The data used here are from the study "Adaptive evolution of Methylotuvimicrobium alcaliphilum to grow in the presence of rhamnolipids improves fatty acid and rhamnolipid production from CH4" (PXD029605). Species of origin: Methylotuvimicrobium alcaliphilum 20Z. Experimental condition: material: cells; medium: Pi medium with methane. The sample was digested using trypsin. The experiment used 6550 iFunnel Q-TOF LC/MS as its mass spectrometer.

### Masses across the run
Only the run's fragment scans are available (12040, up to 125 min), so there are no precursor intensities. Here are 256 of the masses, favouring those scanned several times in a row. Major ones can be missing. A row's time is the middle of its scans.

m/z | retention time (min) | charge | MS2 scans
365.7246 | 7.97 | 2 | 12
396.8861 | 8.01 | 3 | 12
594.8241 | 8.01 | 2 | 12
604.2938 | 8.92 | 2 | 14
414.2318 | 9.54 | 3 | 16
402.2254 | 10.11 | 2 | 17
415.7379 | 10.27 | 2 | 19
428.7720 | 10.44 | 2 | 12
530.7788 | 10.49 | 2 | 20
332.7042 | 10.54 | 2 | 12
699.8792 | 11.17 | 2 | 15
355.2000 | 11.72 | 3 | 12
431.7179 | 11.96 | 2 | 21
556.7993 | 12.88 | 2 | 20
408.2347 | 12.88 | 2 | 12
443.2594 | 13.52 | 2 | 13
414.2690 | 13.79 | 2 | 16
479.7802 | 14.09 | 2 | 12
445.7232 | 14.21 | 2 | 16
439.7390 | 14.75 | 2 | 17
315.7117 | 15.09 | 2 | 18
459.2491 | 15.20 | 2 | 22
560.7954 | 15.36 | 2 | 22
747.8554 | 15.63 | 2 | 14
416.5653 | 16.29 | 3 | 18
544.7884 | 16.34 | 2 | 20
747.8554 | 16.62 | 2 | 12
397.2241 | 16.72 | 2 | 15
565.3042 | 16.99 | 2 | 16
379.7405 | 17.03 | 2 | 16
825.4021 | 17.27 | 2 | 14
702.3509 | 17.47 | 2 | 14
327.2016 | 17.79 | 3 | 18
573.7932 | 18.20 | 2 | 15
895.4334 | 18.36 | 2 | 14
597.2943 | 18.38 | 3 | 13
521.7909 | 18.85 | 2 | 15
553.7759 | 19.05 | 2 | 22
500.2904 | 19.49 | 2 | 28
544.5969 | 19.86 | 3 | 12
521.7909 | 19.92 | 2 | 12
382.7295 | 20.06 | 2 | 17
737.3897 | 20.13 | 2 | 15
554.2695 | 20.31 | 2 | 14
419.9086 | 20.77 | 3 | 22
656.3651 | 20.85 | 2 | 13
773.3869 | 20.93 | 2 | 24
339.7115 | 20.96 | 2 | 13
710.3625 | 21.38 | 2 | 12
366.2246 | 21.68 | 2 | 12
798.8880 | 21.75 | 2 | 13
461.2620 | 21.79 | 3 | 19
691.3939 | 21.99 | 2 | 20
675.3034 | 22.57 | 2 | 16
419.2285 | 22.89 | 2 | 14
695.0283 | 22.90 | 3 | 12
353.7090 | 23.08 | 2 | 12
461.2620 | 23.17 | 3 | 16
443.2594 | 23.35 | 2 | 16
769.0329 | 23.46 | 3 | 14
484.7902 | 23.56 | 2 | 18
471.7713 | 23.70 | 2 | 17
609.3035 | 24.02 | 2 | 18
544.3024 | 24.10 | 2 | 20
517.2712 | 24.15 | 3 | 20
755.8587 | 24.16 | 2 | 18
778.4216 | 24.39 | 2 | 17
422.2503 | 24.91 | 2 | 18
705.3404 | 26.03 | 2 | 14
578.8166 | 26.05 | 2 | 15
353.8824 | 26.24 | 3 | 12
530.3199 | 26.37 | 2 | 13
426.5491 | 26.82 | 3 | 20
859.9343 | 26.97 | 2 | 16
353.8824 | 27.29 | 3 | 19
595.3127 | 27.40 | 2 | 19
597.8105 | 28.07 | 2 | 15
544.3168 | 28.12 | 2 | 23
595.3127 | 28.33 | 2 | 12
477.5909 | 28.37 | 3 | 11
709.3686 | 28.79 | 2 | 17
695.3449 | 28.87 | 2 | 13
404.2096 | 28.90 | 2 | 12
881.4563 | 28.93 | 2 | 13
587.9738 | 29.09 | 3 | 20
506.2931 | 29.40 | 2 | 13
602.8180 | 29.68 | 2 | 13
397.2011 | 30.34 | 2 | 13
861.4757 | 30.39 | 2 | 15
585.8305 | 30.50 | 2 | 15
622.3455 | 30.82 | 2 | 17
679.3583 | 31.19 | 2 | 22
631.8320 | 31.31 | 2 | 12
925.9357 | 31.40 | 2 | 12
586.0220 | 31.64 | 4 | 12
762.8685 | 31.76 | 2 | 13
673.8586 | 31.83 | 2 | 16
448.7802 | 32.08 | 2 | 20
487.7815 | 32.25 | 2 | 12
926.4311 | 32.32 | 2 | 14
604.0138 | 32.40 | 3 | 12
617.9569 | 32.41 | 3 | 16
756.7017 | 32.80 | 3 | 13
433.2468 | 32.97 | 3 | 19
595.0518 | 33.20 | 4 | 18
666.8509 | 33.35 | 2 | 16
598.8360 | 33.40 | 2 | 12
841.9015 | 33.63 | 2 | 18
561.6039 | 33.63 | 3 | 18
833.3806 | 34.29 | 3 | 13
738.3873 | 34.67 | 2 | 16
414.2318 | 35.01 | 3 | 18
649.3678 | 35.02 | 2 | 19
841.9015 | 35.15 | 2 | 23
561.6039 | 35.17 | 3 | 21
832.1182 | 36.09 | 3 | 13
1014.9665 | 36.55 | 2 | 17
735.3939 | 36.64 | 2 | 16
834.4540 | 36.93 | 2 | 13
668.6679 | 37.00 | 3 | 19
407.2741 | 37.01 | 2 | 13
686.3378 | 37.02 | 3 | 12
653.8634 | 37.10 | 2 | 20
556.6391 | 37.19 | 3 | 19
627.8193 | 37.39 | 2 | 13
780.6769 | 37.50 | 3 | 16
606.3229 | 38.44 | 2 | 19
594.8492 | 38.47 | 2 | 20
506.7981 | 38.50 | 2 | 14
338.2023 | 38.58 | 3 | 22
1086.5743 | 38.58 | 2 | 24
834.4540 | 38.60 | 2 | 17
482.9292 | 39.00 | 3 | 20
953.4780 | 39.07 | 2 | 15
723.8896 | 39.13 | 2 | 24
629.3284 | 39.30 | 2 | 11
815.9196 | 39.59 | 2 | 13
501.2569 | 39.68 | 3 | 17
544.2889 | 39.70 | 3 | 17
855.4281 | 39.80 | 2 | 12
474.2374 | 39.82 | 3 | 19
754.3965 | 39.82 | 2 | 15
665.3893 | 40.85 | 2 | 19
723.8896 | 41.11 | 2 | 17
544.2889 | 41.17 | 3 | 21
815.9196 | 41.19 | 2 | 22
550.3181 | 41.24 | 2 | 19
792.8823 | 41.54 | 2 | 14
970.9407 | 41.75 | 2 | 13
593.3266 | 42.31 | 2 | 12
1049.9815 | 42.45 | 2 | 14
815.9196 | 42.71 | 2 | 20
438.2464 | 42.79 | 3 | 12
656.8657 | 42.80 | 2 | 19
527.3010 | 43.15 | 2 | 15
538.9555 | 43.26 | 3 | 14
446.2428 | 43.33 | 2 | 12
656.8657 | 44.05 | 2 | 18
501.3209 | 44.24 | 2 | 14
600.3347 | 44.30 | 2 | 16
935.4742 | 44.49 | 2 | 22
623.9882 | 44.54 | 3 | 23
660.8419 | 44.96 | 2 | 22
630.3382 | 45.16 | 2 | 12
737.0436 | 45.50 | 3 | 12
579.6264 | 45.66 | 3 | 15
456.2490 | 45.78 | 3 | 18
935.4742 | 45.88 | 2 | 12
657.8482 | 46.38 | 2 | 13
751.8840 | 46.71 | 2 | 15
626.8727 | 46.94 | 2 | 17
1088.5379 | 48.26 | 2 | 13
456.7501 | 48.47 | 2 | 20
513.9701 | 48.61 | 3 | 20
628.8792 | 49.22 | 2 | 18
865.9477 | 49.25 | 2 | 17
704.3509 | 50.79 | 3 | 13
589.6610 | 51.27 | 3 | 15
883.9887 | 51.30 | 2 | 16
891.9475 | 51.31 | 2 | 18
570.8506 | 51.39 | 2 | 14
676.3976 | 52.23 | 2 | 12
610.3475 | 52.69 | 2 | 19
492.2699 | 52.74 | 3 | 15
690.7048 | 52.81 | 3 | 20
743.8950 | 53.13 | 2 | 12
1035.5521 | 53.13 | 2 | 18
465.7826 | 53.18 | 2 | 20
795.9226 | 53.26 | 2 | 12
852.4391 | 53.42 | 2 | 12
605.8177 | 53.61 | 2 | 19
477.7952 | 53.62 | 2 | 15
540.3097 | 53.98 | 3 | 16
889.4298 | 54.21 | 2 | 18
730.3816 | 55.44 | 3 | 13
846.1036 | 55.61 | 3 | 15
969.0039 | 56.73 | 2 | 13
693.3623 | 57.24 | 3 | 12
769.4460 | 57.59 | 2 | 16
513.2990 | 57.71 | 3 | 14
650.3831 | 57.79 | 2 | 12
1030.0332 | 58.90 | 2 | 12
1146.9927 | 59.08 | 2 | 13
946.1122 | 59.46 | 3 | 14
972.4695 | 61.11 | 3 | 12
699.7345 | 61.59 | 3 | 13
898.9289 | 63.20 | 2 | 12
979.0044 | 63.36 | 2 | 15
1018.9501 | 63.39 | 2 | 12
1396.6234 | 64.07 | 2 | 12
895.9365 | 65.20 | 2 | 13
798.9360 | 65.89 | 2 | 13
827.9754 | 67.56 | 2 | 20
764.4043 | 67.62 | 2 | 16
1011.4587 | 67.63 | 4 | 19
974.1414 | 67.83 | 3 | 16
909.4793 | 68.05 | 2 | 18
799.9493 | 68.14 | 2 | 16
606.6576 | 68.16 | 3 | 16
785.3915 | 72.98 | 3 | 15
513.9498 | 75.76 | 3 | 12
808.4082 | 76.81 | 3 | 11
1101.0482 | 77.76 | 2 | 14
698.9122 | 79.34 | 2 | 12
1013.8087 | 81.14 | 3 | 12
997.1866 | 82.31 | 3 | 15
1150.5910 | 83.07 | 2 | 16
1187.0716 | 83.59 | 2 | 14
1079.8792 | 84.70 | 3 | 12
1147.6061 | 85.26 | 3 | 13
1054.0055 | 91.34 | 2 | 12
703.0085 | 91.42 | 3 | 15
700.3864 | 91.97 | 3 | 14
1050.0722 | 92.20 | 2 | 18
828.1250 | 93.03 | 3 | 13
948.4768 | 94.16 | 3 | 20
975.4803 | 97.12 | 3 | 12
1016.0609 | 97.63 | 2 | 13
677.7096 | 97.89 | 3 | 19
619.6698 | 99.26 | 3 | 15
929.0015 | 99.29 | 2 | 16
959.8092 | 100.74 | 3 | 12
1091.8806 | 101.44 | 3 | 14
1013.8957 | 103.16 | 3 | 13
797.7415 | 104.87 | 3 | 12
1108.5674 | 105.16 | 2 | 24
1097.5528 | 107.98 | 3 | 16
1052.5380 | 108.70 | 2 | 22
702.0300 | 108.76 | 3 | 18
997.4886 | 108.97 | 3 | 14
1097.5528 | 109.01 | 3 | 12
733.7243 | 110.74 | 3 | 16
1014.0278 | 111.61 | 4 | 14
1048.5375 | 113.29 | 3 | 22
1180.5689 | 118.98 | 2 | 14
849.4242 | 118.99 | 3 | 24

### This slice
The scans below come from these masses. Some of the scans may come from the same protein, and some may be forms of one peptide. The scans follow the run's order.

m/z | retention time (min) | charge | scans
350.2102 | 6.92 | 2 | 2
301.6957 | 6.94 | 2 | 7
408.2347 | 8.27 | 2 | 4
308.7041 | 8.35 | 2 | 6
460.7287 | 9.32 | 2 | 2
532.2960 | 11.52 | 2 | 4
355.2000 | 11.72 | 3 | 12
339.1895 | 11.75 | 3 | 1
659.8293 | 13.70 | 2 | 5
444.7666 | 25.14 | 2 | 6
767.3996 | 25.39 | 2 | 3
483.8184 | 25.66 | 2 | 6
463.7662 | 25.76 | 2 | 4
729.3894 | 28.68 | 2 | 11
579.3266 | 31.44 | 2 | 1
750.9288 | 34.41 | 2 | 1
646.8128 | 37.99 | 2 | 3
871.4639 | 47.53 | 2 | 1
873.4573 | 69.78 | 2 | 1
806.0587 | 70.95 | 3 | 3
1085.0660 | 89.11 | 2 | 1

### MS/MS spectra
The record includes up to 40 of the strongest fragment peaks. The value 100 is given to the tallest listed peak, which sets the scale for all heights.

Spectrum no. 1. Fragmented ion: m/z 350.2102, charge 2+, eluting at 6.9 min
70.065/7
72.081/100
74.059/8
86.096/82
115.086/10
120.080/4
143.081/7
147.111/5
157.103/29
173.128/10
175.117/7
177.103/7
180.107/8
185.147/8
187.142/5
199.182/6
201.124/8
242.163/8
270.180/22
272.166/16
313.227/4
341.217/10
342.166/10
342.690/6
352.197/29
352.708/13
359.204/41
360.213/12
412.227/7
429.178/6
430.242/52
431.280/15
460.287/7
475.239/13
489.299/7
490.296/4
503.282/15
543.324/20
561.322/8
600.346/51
Top candidate: VGIAPSR - 99%
Fragment annotation:
70.065	immonium P
72.081	immonium V
86.096	immonium L/I
175.117	y1
270.180	b3
272.166	y5++
341.217	b4
359.204	y3
412.227	y4-H2O
430.242	y4
543.324	y5
600.346	y6

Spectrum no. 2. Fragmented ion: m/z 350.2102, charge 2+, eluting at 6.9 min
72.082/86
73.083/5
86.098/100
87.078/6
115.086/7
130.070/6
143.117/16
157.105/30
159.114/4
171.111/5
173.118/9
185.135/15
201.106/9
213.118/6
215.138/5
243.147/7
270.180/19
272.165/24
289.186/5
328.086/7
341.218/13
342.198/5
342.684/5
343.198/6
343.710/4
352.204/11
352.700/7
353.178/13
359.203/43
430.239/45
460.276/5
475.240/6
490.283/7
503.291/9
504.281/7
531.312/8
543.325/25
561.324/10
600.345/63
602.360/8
The same precursor as scan 1 and at about the same time. Recurring here: that scan's b3, b4, y3, y4, y5, y5++ and y6.
Top candidate: VGIAPSR - 95%
Fragment annotation:
72.082	immonium V
86.098	immonium L/I
143.117	internal GI-CO
171.111	internal GI
270.180	b3
272.165	y5++
341.218	b4
359.203	y3
430.239	y4
543.325	y5
600.345	y6

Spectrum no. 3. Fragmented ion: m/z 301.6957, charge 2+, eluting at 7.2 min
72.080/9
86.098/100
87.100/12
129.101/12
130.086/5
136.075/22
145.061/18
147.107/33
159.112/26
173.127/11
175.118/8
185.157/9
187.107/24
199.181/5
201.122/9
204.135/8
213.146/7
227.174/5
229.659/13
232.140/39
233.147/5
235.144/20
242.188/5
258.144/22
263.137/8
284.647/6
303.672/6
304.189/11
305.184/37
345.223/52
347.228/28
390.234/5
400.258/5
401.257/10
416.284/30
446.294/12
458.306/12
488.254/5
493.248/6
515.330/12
Top candidate: no confident match

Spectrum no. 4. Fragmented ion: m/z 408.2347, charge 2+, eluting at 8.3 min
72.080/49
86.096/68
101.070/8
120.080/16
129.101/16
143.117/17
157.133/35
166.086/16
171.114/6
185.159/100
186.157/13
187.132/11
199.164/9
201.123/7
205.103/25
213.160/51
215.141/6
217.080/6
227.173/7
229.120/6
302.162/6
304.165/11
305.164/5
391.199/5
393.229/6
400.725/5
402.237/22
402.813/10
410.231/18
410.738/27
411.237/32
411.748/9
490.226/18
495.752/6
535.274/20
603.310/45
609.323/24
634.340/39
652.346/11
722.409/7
Top candidate: VLIEEGR - 60%; or something unlisted - 40%
Fragment annotation:
72.080	immonium V
86.096	immonium L/I
213.160	b2
302.162	y5++
490.226	y4
603.310	y5

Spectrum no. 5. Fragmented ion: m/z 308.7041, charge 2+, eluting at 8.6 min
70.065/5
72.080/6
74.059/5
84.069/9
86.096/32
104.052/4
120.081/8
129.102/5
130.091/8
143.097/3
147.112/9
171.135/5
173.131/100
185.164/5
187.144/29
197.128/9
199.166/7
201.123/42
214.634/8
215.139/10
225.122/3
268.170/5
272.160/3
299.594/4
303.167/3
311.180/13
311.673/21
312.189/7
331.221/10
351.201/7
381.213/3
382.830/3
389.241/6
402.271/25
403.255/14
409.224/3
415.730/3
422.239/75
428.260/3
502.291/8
Top candidate: no confident match

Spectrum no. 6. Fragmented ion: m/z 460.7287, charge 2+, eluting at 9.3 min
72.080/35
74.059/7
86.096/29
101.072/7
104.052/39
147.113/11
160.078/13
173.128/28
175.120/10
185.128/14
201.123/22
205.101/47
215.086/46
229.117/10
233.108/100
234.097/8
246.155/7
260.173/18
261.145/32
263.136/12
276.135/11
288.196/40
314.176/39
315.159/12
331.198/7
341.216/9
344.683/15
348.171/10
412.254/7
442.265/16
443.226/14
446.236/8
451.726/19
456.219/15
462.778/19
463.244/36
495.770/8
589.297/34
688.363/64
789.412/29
Top candidate: MTVEGDLR - 95%
Fragment annotation:
72.080	immonium V
74.059	immonium T
86.096	immonium L/I
104.052	immonium M
173.128	internal TV-CO
175.120	y1
201.123	internal TV
205.101	a2
215.086	b2-H2O
229.117	internal VE
344.683	y6++
443.226	y4-NH3
451.726	p-H2O++
589.297	y5
688.363	y6
789.412	y7

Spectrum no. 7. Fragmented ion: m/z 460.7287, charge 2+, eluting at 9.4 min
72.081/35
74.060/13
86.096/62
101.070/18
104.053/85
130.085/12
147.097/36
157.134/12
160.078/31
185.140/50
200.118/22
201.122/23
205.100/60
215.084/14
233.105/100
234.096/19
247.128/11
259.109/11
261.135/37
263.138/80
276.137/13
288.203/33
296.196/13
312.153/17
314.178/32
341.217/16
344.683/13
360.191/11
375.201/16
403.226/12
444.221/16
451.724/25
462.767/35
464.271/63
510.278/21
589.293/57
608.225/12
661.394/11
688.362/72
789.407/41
Same precursor as scan 6 and at about the same time. Recurring here: that scan's y5, y6, y6++ and y7.
Top candidate: MTVEGDLR - 99%
Fragment annotation:
72.081	immonium V
74.060	immonium T
86.096	immonium L/I
104.053	immonium M
201.122	internal TV
205.100	a2
215.084	b2-H2O
288.203	y2
344.683	y6++
403.226	y3
451.724	p-H2O++
589.293	y5
688.362	y6
789.407	y7

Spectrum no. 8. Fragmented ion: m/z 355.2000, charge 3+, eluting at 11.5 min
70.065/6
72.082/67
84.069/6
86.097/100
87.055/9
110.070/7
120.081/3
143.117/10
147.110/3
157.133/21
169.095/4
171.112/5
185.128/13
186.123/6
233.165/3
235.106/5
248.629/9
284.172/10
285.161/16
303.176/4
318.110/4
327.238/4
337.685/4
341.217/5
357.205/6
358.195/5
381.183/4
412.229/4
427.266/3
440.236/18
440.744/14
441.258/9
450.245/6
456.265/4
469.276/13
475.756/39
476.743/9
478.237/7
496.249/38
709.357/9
Top candidate: IAGINVPDHK - 99%
Fragment annotation:
70.065	immonium P
72.082	immonium V
86.097	immonium L/I
87.055	immonium N
110.070	immonium H
143.117	internal GI-CO
157.133	a2
171.112	internal GI
185.128	b2
248.629	y4++
284.172	y2
381.183	y3-H2O
440.236	y8++
450.245	b9-H2O++
469.276	b5
475.756	y9++
478.237	y4-H2O
496.249	y4
709.357	y6

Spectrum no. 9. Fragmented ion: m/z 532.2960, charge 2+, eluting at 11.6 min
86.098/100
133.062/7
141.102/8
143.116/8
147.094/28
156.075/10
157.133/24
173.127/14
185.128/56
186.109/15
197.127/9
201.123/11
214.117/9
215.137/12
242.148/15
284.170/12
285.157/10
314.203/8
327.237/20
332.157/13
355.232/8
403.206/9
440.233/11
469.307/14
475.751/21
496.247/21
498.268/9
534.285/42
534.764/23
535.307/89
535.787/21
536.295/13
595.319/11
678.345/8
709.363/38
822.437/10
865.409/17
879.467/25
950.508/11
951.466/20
Same neutral mass as scan 8, in a different charge state and at about the same time. Recurring here: that scan's b2, y2, y4, y6, y8++ and y9++.
Top candidate: IAGINVPDHK - 99%
Fragment annotation:
86.098	immonium L/I
157.133	a2
185.128	b2
197.127	internal VP
214.117	internal NV
242.148	b3
284.170	y2
327.237	a4
355.232	b4
403.206	y7-NH3++
440.233	y8++
475.751	y9++
496.247	y4
595.319	y5
709.363	y6
822.437	y7
879.467	y8
950.508	y9

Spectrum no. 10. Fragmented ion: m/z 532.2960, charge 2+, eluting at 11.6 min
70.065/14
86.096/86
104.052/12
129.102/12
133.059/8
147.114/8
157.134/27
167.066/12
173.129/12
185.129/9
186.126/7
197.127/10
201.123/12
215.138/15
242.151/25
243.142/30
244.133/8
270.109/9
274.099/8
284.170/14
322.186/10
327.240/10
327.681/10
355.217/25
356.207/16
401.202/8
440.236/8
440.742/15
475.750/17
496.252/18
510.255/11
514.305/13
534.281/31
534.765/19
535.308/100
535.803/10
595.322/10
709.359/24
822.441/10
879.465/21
Same precursor as scan 9 and at about the same time. Shared peaks include scan 9's y2, y4, y5, y6, y7, y8, y8++ and y9++.
Top candidate: IAGINVPDHK - 99%
Fragment annotation:
70.065	immonium P
86.096	immonium L/I
129.102	y1-H2O
147.114	y1
157.134	a2
185.129	b2
197.127	internal VP
242.151	b3
284.170	y2
440.236	y8++
475.750	y9++
496.252	y4
595.322	y5
709.359	y6
822.441	y7
879.465	y8

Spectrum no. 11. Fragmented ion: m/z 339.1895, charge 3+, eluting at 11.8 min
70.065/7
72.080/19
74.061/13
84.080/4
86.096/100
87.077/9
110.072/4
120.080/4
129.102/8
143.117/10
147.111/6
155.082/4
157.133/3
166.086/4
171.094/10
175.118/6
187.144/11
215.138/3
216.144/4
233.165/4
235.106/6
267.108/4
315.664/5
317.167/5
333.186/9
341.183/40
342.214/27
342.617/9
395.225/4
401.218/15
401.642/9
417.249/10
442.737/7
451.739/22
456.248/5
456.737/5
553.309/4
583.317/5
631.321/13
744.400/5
Top candidate: LTGIAEHFK - 99%
Fragment annotation:
74.061	y1++
84.080	immonium K-NH3
86.096	immonium L/I
110.072	immonium H
120.080	immonium F
129.102	y1-H2O
147.111	y1
187.144	a2
215.138	b2
267.108	internal EH
333.186	p-H2O+++
401.218	y7++
442.737	y8-H2O++
451.739	y8++
631.321	y5
744.400	y6

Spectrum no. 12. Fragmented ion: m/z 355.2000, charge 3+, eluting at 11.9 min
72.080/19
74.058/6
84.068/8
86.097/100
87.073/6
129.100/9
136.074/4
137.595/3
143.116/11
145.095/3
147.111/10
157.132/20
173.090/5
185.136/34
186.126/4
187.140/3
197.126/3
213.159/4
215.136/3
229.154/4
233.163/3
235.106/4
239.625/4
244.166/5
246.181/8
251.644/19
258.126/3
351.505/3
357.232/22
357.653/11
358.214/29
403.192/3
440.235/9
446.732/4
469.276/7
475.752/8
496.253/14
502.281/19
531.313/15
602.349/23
The same precursor as scan 8 and at about the same time. Shared peaks include scan 8's b5, y4, y8++ and y9++.
Top candidate: IAGINVPDHK - 99%
Fragment annotation:
72.080	immonium V
74.058	y1++
86.097	immonium L/I
129.100	y1-H2O
147.111	y1
157.132	a2
197.126	internal VP
239.625	y4-H2O++
440.235	y8++
469.276	b5
475.752	y9++
496.253	y4

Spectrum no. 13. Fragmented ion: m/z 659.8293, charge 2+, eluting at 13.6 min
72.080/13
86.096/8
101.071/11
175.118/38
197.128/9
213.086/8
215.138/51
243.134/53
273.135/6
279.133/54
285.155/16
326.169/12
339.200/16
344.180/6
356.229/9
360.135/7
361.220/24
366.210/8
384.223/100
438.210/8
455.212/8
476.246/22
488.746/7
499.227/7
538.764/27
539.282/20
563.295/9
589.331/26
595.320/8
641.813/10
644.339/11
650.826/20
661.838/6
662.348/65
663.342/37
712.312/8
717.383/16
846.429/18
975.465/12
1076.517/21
Top candidate: ELTEEQLDSVR - 90%
Fragment annotation:
72.080	immonium V
86.096	immonium L/I
101.071	immonium Q
175.118	y1
215.138	a2
243.134	b2
326.169	b3-H2O
344.180	b3
361.220	y3
455.212	b4-H2O
476.246	y4
538.764	y9++
589.331	y5
650.826	p-H2O++
712.312	b6-H2O
717.383	y6
846.429	y7
975.465	y8
1076.517	y9

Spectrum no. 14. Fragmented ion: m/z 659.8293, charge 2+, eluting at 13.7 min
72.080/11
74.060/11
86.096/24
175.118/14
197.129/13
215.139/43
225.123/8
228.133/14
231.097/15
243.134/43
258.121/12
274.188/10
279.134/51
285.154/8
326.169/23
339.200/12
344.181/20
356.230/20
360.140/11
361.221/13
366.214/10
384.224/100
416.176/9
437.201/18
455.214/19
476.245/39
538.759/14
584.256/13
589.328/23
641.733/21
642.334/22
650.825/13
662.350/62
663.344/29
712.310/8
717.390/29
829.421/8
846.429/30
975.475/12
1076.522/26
The same precursor as scan 13 and at about the same time. Recurring here: scan 13's y3, y4, y5, y6, y7, y8, y9 and y9++.
Top candidate: ELTEEQLDSVR - 90%
Fragment annotation:
72.080	immonium V
74.060	immonium T
86.096	immonium L/I
175.118	y1
215.139	a2
225.123	b2-H2O
231.097	internal TE
243.134	b2
274.188	y2
326.169	b3-H2O
344.181	b3
360.140	internal TEE
361.221	y3
455.214	b4-H2O
476.245	y4
538.759	y9++
584.256	b5-H2O
589.328	y5
650.825	p-H2O++
712.310	b6-H2O
717.390	y6
846.429	y7
975.475	y8
1076.522	y9

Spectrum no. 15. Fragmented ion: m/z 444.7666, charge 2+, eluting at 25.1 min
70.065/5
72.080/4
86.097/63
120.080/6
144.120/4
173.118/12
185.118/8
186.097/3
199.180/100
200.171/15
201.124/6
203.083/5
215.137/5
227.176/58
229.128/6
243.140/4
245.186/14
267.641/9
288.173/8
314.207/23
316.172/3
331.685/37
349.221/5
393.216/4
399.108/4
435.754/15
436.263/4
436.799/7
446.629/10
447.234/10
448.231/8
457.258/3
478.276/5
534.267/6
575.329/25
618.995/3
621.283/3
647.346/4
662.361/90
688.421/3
Top candidate: ISLKANSR - 90%
Fragment annotation:
86.097	immonium L/I
201.124	b2
288.173	y5++
314.207	b3
435.754	p-H2O++
436.263	p-NH3++
447.234	y4
575.329	y5
688.421	y6

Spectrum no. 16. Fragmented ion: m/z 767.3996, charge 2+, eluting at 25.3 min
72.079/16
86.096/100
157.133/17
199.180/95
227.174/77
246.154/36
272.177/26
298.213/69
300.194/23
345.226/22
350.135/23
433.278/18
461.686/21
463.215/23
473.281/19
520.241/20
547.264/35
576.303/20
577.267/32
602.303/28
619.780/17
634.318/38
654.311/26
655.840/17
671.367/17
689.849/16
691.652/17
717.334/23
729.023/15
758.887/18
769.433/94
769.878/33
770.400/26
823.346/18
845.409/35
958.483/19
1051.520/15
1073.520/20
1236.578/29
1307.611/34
Top candidate: ILAYDLNEEQVAR - 99%
Fragment annotation:
72.079	immonium V
86.096	immonium L/I
199.180	a2
227.174	b2
246.154	y2
298.213	b3
345.226	y3
350.135	internal AYD
463.215	internal LAYD
473.281	y4
576.303	b5
654.311	y11++
671.367	b6-H2O
758.887	p-NH3++
845.409	y7
958.483	y8
1073.520	y9
1236.578	y10
1307.611	y11

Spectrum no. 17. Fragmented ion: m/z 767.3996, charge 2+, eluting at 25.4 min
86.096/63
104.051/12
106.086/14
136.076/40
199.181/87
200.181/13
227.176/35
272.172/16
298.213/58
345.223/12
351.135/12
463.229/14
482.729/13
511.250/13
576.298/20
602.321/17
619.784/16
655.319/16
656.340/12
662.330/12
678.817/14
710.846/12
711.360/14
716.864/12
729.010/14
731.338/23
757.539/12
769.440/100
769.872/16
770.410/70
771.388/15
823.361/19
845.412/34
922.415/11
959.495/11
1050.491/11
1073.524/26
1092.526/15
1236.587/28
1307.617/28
Same precursor as scan 16 and at about the same time. The peaks in common include scan 16's b2, b3, b5, y3, y7, y9, y10 and y11.
Top candidate: ILAYDLNEEQVAR - 99%
Fragment annotation:
86.096	immonium L/I
136.076	immonium Y
199.181	a2
227.176	b2
298.213	b3
345.223	y3
576.298	b5
602.321	y5
710.846	y12++
845.412	y7
1073.524	y9
1236.587	y10
1307.617	y11

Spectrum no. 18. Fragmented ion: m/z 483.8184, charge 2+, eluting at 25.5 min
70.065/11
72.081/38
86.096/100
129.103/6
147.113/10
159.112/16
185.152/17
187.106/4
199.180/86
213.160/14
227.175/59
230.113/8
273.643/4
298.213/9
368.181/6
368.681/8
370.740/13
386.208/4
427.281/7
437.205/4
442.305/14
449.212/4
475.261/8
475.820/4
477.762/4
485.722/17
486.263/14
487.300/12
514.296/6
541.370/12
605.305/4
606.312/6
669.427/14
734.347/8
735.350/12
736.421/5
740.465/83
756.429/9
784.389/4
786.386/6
Top candidate: LLAQVPVVK - 99%
Fragment annotation:
70.065	immonium P
72.081	immonium V
86.096	immonium L/I
129.103	y1-H2O
147.113	y1
199.180	a2
227.175	b2
298.213	b3
370.740	y7++
427.281	y8++
442.305	y4
541.370	y5
669.427	y6
740.465	y7

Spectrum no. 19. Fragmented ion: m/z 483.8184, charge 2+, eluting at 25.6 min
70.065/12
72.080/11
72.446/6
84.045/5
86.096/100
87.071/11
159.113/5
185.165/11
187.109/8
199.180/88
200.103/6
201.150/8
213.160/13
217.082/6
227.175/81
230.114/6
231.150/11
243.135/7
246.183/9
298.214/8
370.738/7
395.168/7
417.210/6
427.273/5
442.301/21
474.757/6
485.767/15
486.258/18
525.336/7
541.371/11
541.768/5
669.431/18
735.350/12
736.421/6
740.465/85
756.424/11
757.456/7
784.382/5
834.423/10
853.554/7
The same precursor as scan 18 and at about the same time. The peaks in common include scan 18's b2, b3, y4, y5, y6, y7, y7++ and y8++.
Top candidate: LLAQVPVVK - 99%
Fragment annotation:
70.065	immonium P
72.080	immonium V
84.045	immonium Q-NH3
86.096	immonium L/I
199.180	a2
200.103	internal AQ
227.175	b2
246.183	y2
298.214	b3
370.738	y7++
427.273	y8++
442.301	y4
525.336	b5
541.371	y5
669.431	y6
740.465	y7
853.554	y8

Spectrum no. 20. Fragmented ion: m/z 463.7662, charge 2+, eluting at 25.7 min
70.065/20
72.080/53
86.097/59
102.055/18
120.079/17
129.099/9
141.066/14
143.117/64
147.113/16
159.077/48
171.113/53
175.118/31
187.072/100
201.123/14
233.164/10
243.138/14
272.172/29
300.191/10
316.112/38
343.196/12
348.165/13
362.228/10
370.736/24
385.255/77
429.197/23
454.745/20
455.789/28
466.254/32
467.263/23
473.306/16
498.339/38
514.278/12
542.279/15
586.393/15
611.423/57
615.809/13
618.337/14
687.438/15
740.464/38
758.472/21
Top candidate: GEELLPLR - 99%
Fragment annotation:
70.065	immonium P
86.097	immonium L/I
102.055	immonium E
159.077	a2
175.118	y1
187.072	b2
316.112	b3
370.736	y6++
385.255	y3
429.197	b4
498.339	y4
542.279	b5
611.423	y5
740.464	y6

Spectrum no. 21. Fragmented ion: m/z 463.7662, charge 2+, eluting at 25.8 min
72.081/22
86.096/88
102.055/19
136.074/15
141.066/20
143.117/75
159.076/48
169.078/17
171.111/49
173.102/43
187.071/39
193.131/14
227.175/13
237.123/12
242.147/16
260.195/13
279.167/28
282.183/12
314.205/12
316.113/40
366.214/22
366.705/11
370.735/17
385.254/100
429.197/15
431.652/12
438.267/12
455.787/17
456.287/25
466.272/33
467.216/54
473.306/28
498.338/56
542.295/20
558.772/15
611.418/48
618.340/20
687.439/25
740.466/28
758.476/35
The same precursor as scan 20 and at about the same time. Recurring here: scan 20's b2, b3, b4, y3, y4, y5, y6 and y6++.
Top candidate: GEELLPLR - 99%
Fragment annotation:
86.096	immonium L/I
102.055	immonium E
159.076	a2
187.071	b2
227.175	internal LL
316.113	b3
370.735	y6++
385.254	y3
429.197	b4
498.338	y4
611.418	y5
740.466	y6

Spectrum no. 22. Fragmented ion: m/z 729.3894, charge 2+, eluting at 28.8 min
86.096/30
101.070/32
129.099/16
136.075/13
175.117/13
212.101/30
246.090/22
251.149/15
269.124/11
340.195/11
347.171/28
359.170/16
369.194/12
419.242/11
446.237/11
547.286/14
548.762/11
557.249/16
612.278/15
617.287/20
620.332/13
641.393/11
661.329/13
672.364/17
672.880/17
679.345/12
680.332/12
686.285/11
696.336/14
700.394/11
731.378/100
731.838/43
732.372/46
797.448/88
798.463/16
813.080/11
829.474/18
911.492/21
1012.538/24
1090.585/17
Top candidate: FAQVTNPPLDSIR - 99%
Fragment annotation:
86.096	immonium L/I
101.070	immonium Q
175.117	y1
347.171	b3
446.237	b4
547.286	b5
620.332	y11++
661.329	b6
700.394	y6
797.448	y7
911.492	y8
1012.538	y9
Probably mixed in: NPGVNFTSPGAGIVK (2+), giving b2 212.101, b3 269.124, y7 641.393, y9 829.474, y11 1090.585

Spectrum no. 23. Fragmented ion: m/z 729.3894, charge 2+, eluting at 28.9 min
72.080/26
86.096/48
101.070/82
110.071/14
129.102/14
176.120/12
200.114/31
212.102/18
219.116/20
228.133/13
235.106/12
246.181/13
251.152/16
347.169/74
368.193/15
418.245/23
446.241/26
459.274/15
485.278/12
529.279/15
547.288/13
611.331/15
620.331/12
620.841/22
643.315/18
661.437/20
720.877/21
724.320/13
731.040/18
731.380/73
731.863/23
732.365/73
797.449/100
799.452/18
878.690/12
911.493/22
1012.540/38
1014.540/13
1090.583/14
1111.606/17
The same precursor as scan 22 and at about the same time. Recurring here: that scan's b3, b4, b5, y7, y8, y9 and y11++.
Top candidate: FAQVTNPPLDSIR - 90%
Fragment annotation:
72.080	immonium V
86.096	immonium L/I
101.070	immonium Q
212.102	internal NP
219.116	b2
228.133	internal QV
347.169	b3
418.245	a4
446.241	b4
529.279	b5-H2O
547.288	b5
611.331	y11-H2O++
620.331	y11++
643.315	b6-H2O
720.877	p-NH3++
797.449	y7
911.493	y8
1012.540	y9
1111.606	y10

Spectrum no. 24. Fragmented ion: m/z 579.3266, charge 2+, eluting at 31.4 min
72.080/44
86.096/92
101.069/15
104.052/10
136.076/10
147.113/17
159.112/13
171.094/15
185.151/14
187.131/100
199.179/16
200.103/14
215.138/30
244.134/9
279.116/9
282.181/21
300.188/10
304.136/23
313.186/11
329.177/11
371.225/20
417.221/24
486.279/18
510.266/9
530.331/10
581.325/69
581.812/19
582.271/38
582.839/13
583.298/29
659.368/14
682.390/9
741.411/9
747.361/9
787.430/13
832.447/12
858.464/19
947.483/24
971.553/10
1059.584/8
Top candidate: VSLAQEIIER - 99%
Fragment annotation:
72.080	immonium V
86.096	immonium L/I
101.069	immonium Q
159.112	a2
282.181	b3-H2O
300.188	b3
313.186	internal LAQ
371.225	b4
486.279	y8++
530.331	y4
659.368	y5
741.411	b7
787.430	y6
858.464	y7
971.553	y8

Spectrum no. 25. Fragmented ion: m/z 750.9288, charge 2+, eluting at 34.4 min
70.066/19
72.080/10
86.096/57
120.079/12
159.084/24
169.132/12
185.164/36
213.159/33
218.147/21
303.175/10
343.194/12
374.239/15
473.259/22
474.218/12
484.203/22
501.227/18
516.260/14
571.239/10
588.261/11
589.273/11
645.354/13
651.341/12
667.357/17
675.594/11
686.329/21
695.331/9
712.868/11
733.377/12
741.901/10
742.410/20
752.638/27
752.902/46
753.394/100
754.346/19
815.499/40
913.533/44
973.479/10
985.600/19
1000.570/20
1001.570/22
Top candidate: LVSSEGIGTIAVGVAK - 90%
Fragment annotation:
72.080	immonium V
86.096	immonium L/I
185.164	a2
213.159	b2
218.147	y2
343.194	internal GTIA
374.239	y4
516.260	b5
742.410	p-NH3++
815.499	y9
985.600	y11

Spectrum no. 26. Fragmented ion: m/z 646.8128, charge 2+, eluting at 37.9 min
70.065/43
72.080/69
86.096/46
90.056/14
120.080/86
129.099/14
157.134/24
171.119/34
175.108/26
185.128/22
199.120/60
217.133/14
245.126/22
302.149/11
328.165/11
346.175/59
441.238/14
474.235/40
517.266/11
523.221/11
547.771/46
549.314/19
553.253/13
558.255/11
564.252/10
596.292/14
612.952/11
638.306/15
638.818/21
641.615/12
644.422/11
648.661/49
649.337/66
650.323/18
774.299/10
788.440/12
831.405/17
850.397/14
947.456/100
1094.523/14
Top candidate: TPFPDADFNLR - 99%
Fragment annotation:
70.065	immonium P
86.096	immonium L/I
120.080	immonium F
217.133	internal PF-CO
245.126	internal PF
328.165	b3-H2O
346.175	b3
474.235	y8++
547.771	y9++
549.314	y4
558.255	b5
596.292	y10++
638.306	p-NH3++
850.397	y7
947.456	y8
1094.523	y9

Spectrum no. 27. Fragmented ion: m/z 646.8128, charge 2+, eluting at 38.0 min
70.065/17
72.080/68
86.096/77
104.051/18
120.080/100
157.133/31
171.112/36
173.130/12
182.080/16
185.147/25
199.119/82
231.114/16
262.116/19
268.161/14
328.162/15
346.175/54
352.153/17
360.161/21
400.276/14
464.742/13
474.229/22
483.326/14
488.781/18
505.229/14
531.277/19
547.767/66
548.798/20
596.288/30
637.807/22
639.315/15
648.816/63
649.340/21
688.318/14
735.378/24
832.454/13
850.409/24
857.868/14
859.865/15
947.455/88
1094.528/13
The same precursor as scan 26 and at about the same time. The peaks in common include that scan's b3, y7, y8, y8++, y9, y9++ and y10++.
Top candidate: TPFPDADFNLR - 99%
Fragment annotation:
70.065	immonium P
86.096	immonium L/I
120.080	immonium F
171.112	a2
262.116	internal FN
328.162	b3-H2O
346.175	b3
474.229	y8++
547.767	y9++
596.288	y10++
637.807	p-H2O++
735.378	y6
850.409	y7
947.455	y8
1094.528	y9

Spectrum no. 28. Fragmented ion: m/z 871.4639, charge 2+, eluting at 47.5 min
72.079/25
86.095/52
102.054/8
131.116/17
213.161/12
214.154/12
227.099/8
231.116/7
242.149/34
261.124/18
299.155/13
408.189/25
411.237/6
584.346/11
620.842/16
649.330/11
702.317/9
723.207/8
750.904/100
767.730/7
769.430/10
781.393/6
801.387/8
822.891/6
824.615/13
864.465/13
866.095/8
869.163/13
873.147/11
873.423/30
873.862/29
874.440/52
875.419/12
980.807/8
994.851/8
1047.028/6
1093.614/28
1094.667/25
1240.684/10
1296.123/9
Top candidate: LQPYFPNINAPVGGVR - 90%
Fragment annotation:
72.079	immonium V
86.095	immonium L/I
214.154	a2
242.149	b2
261.124	internal PY
408.189	internal PYF
584.346	y6
620.842	y12++
649.330	b5
750.904	y14++
769.430	y8
1093.614	y11
1240.684	y12

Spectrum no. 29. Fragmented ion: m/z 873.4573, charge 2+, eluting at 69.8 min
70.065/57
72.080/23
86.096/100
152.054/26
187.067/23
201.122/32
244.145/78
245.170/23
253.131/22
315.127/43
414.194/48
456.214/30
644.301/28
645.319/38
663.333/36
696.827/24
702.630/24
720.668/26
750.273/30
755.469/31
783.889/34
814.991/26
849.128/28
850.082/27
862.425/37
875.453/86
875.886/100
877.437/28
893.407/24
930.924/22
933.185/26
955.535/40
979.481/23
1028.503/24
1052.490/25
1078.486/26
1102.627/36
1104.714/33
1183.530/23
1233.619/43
Top candidate: VGGEAVMFAEGLIDLPK - 90%
Fragment annotation:
70.065	immonium P
72.080	immonium V
86.096	immonium L/I
315.127	internal GGEA
414.194	b5
644.301	b7
755.469	y7
862.425	b9
955.535	y9
1102.627	y10

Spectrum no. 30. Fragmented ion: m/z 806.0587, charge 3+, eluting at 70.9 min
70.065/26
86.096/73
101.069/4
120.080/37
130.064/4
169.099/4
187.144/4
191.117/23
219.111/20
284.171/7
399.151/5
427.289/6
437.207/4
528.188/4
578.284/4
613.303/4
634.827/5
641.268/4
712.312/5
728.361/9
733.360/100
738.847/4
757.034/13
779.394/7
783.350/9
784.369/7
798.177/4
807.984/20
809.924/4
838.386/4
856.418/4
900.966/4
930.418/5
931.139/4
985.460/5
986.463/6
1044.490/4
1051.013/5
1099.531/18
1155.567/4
Top candidate: FAPGDEELAAFLGLEQSELDHK - 90%
Fragment annotation:
70.065	immonium P
86.096	immonium L/I
101.069	immonium Q
120.080	immonium F
191.117	a2
219.111	b2
284.171	y2
399.151	internal PGDE
578.284	y10++
634.827	y11++
728.361	y6
733.360	y20+++
757.034	y21+++
779.394	y14++
856.418	y7
930.418	b9
985.460	y8
986.463	y8 isotope
1051.013	y19++
1099.531	y20++
1155.567	y10

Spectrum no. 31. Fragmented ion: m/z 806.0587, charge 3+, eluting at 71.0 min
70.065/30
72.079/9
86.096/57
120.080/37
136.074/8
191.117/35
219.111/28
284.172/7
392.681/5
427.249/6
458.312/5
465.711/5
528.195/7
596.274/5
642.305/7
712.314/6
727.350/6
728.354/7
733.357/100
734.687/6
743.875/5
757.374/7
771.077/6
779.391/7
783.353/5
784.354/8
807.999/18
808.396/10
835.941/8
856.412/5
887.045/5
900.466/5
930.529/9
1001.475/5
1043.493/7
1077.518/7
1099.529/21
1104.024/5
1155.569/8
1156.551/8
The same precursor as scan 30 and at about the same time. The peaks in common include scan 30's b2, y2, y6, y7, y10, y14++, y20++ and y20+++.
Top candidate: FAPGDEELAAFLGLEQSELDHK - 90%
Fragment annotation:
70.065	immonium P
86.096	immonium L/I
120.080	immonium F
191.117	a2
219.111	b2
284.172	y2
528.195	internal PGDEE
728.354	y6
733.357	y20+++
743.875	y13++
779.391	y14++
835.941	y15++
856.412	y7
900.466	y16++
1001.475	b10
1099.529	y20++
1155.569	y10

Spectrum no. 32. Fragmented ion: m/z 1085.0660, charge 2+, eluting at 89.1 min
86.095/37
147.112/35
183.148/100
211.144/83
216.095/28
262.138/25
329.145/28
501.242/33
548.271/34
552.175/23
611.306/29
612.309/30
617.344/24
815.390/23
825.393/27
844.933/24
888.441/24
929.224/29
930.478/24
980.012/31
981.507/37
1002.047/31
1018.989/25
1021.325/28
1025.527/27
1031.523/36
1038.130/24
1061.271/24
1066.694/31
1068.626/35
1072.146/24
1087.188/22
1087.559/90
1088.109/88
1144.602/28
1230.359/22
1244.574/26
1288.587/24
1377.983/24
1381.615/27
Top candidate: no reliable match

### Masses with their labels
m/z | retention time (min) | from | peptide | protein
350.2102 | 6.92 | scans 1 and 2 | VGIAPSR | rpsM
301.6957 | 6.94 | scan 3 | unlabelled | -
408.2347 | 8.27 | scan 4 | VLIEEGR (uncertain) | rpoB, if the peptide is right
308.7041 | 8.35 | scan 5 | unlabelled | -
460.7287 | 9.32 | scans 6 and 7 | MTVEGDLR | rpsM
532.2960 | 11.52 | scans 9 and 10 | IAGINVPDHK | rpsM
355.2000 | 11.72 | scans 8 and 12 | IAGINVPDHK | rpsM
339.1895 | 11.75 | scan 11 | LTGIAEHFK | glt
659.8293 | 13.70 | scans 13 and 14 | ELTEEQLDSVR | rpsM
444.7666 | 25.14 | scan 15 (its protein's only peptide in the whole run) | ISLKANSR | AAA ATPase (G4T414) (rests on one peptide)
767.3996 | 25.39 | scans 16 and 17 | ILAYDLNEEQVAR | glt
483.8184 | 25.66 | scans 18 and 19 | LLAQVPVVK | glt
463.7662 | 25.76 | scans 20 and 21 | GEELLPLR | Phenazine biosynthesis protein PhzF family (G4SVJ4)
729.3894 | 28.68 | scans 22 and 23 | FAQVTNPPLDSIR | glt
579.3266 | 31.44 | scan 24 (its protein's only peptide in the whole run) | VSLAQEIIER | tyrS (rests on one peptide)
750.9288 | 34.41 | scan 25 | LVSSEGIGTIAVGVAK | glt
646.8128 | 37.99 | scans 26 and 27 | TPFPDADFNLR | Phenazine biosynthesis protein PhzF family (G4SVJ4)
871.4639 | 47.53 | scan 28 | LQPYFPNINAPVGGVR | glt
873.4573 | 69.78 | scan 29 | VGGEAVMFAEGLIDLPK | Phenazine biosynthesis protein PhzF family (G4SVJ4)
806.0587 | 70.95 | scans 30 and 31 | FAPGDEELAAFLGLEQSELDHK | Phenazine biosynthesis protein PhzF family (G4SVJ4)
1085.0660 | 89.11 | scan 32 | unlabelled | -

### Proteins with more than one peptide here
- Scans 1, 2, 6, 7, 8, 9, 10, 12, 13 and 14: 4 peptides of Small ribosomal subunit protein uS13 (rpsM, G4STJ7). These scans cover residues 4-13, 37-43, 47-57 and 63-70 of its 118 residues.
- Scans 11, 16, 17, 18, 19, 22, 23, 25 and 28: 6 peptides of Glutamate synthase (NADPH) (glt, G4T1W0). These scans cover residues 517-529, 748-763, 938-946, 1145-1160, 1325-1333 and 1393-1405 of its 1827 residues.
- Scans 20, 21, 26, 27, 29, 30 and 31: 4 peptides of Phenazine biosynthesis protein PhzF family (MEALZ_1277, G4SVJ4). These scans cover residues 136-157, 211-221 and 281-305 of its 305 residues.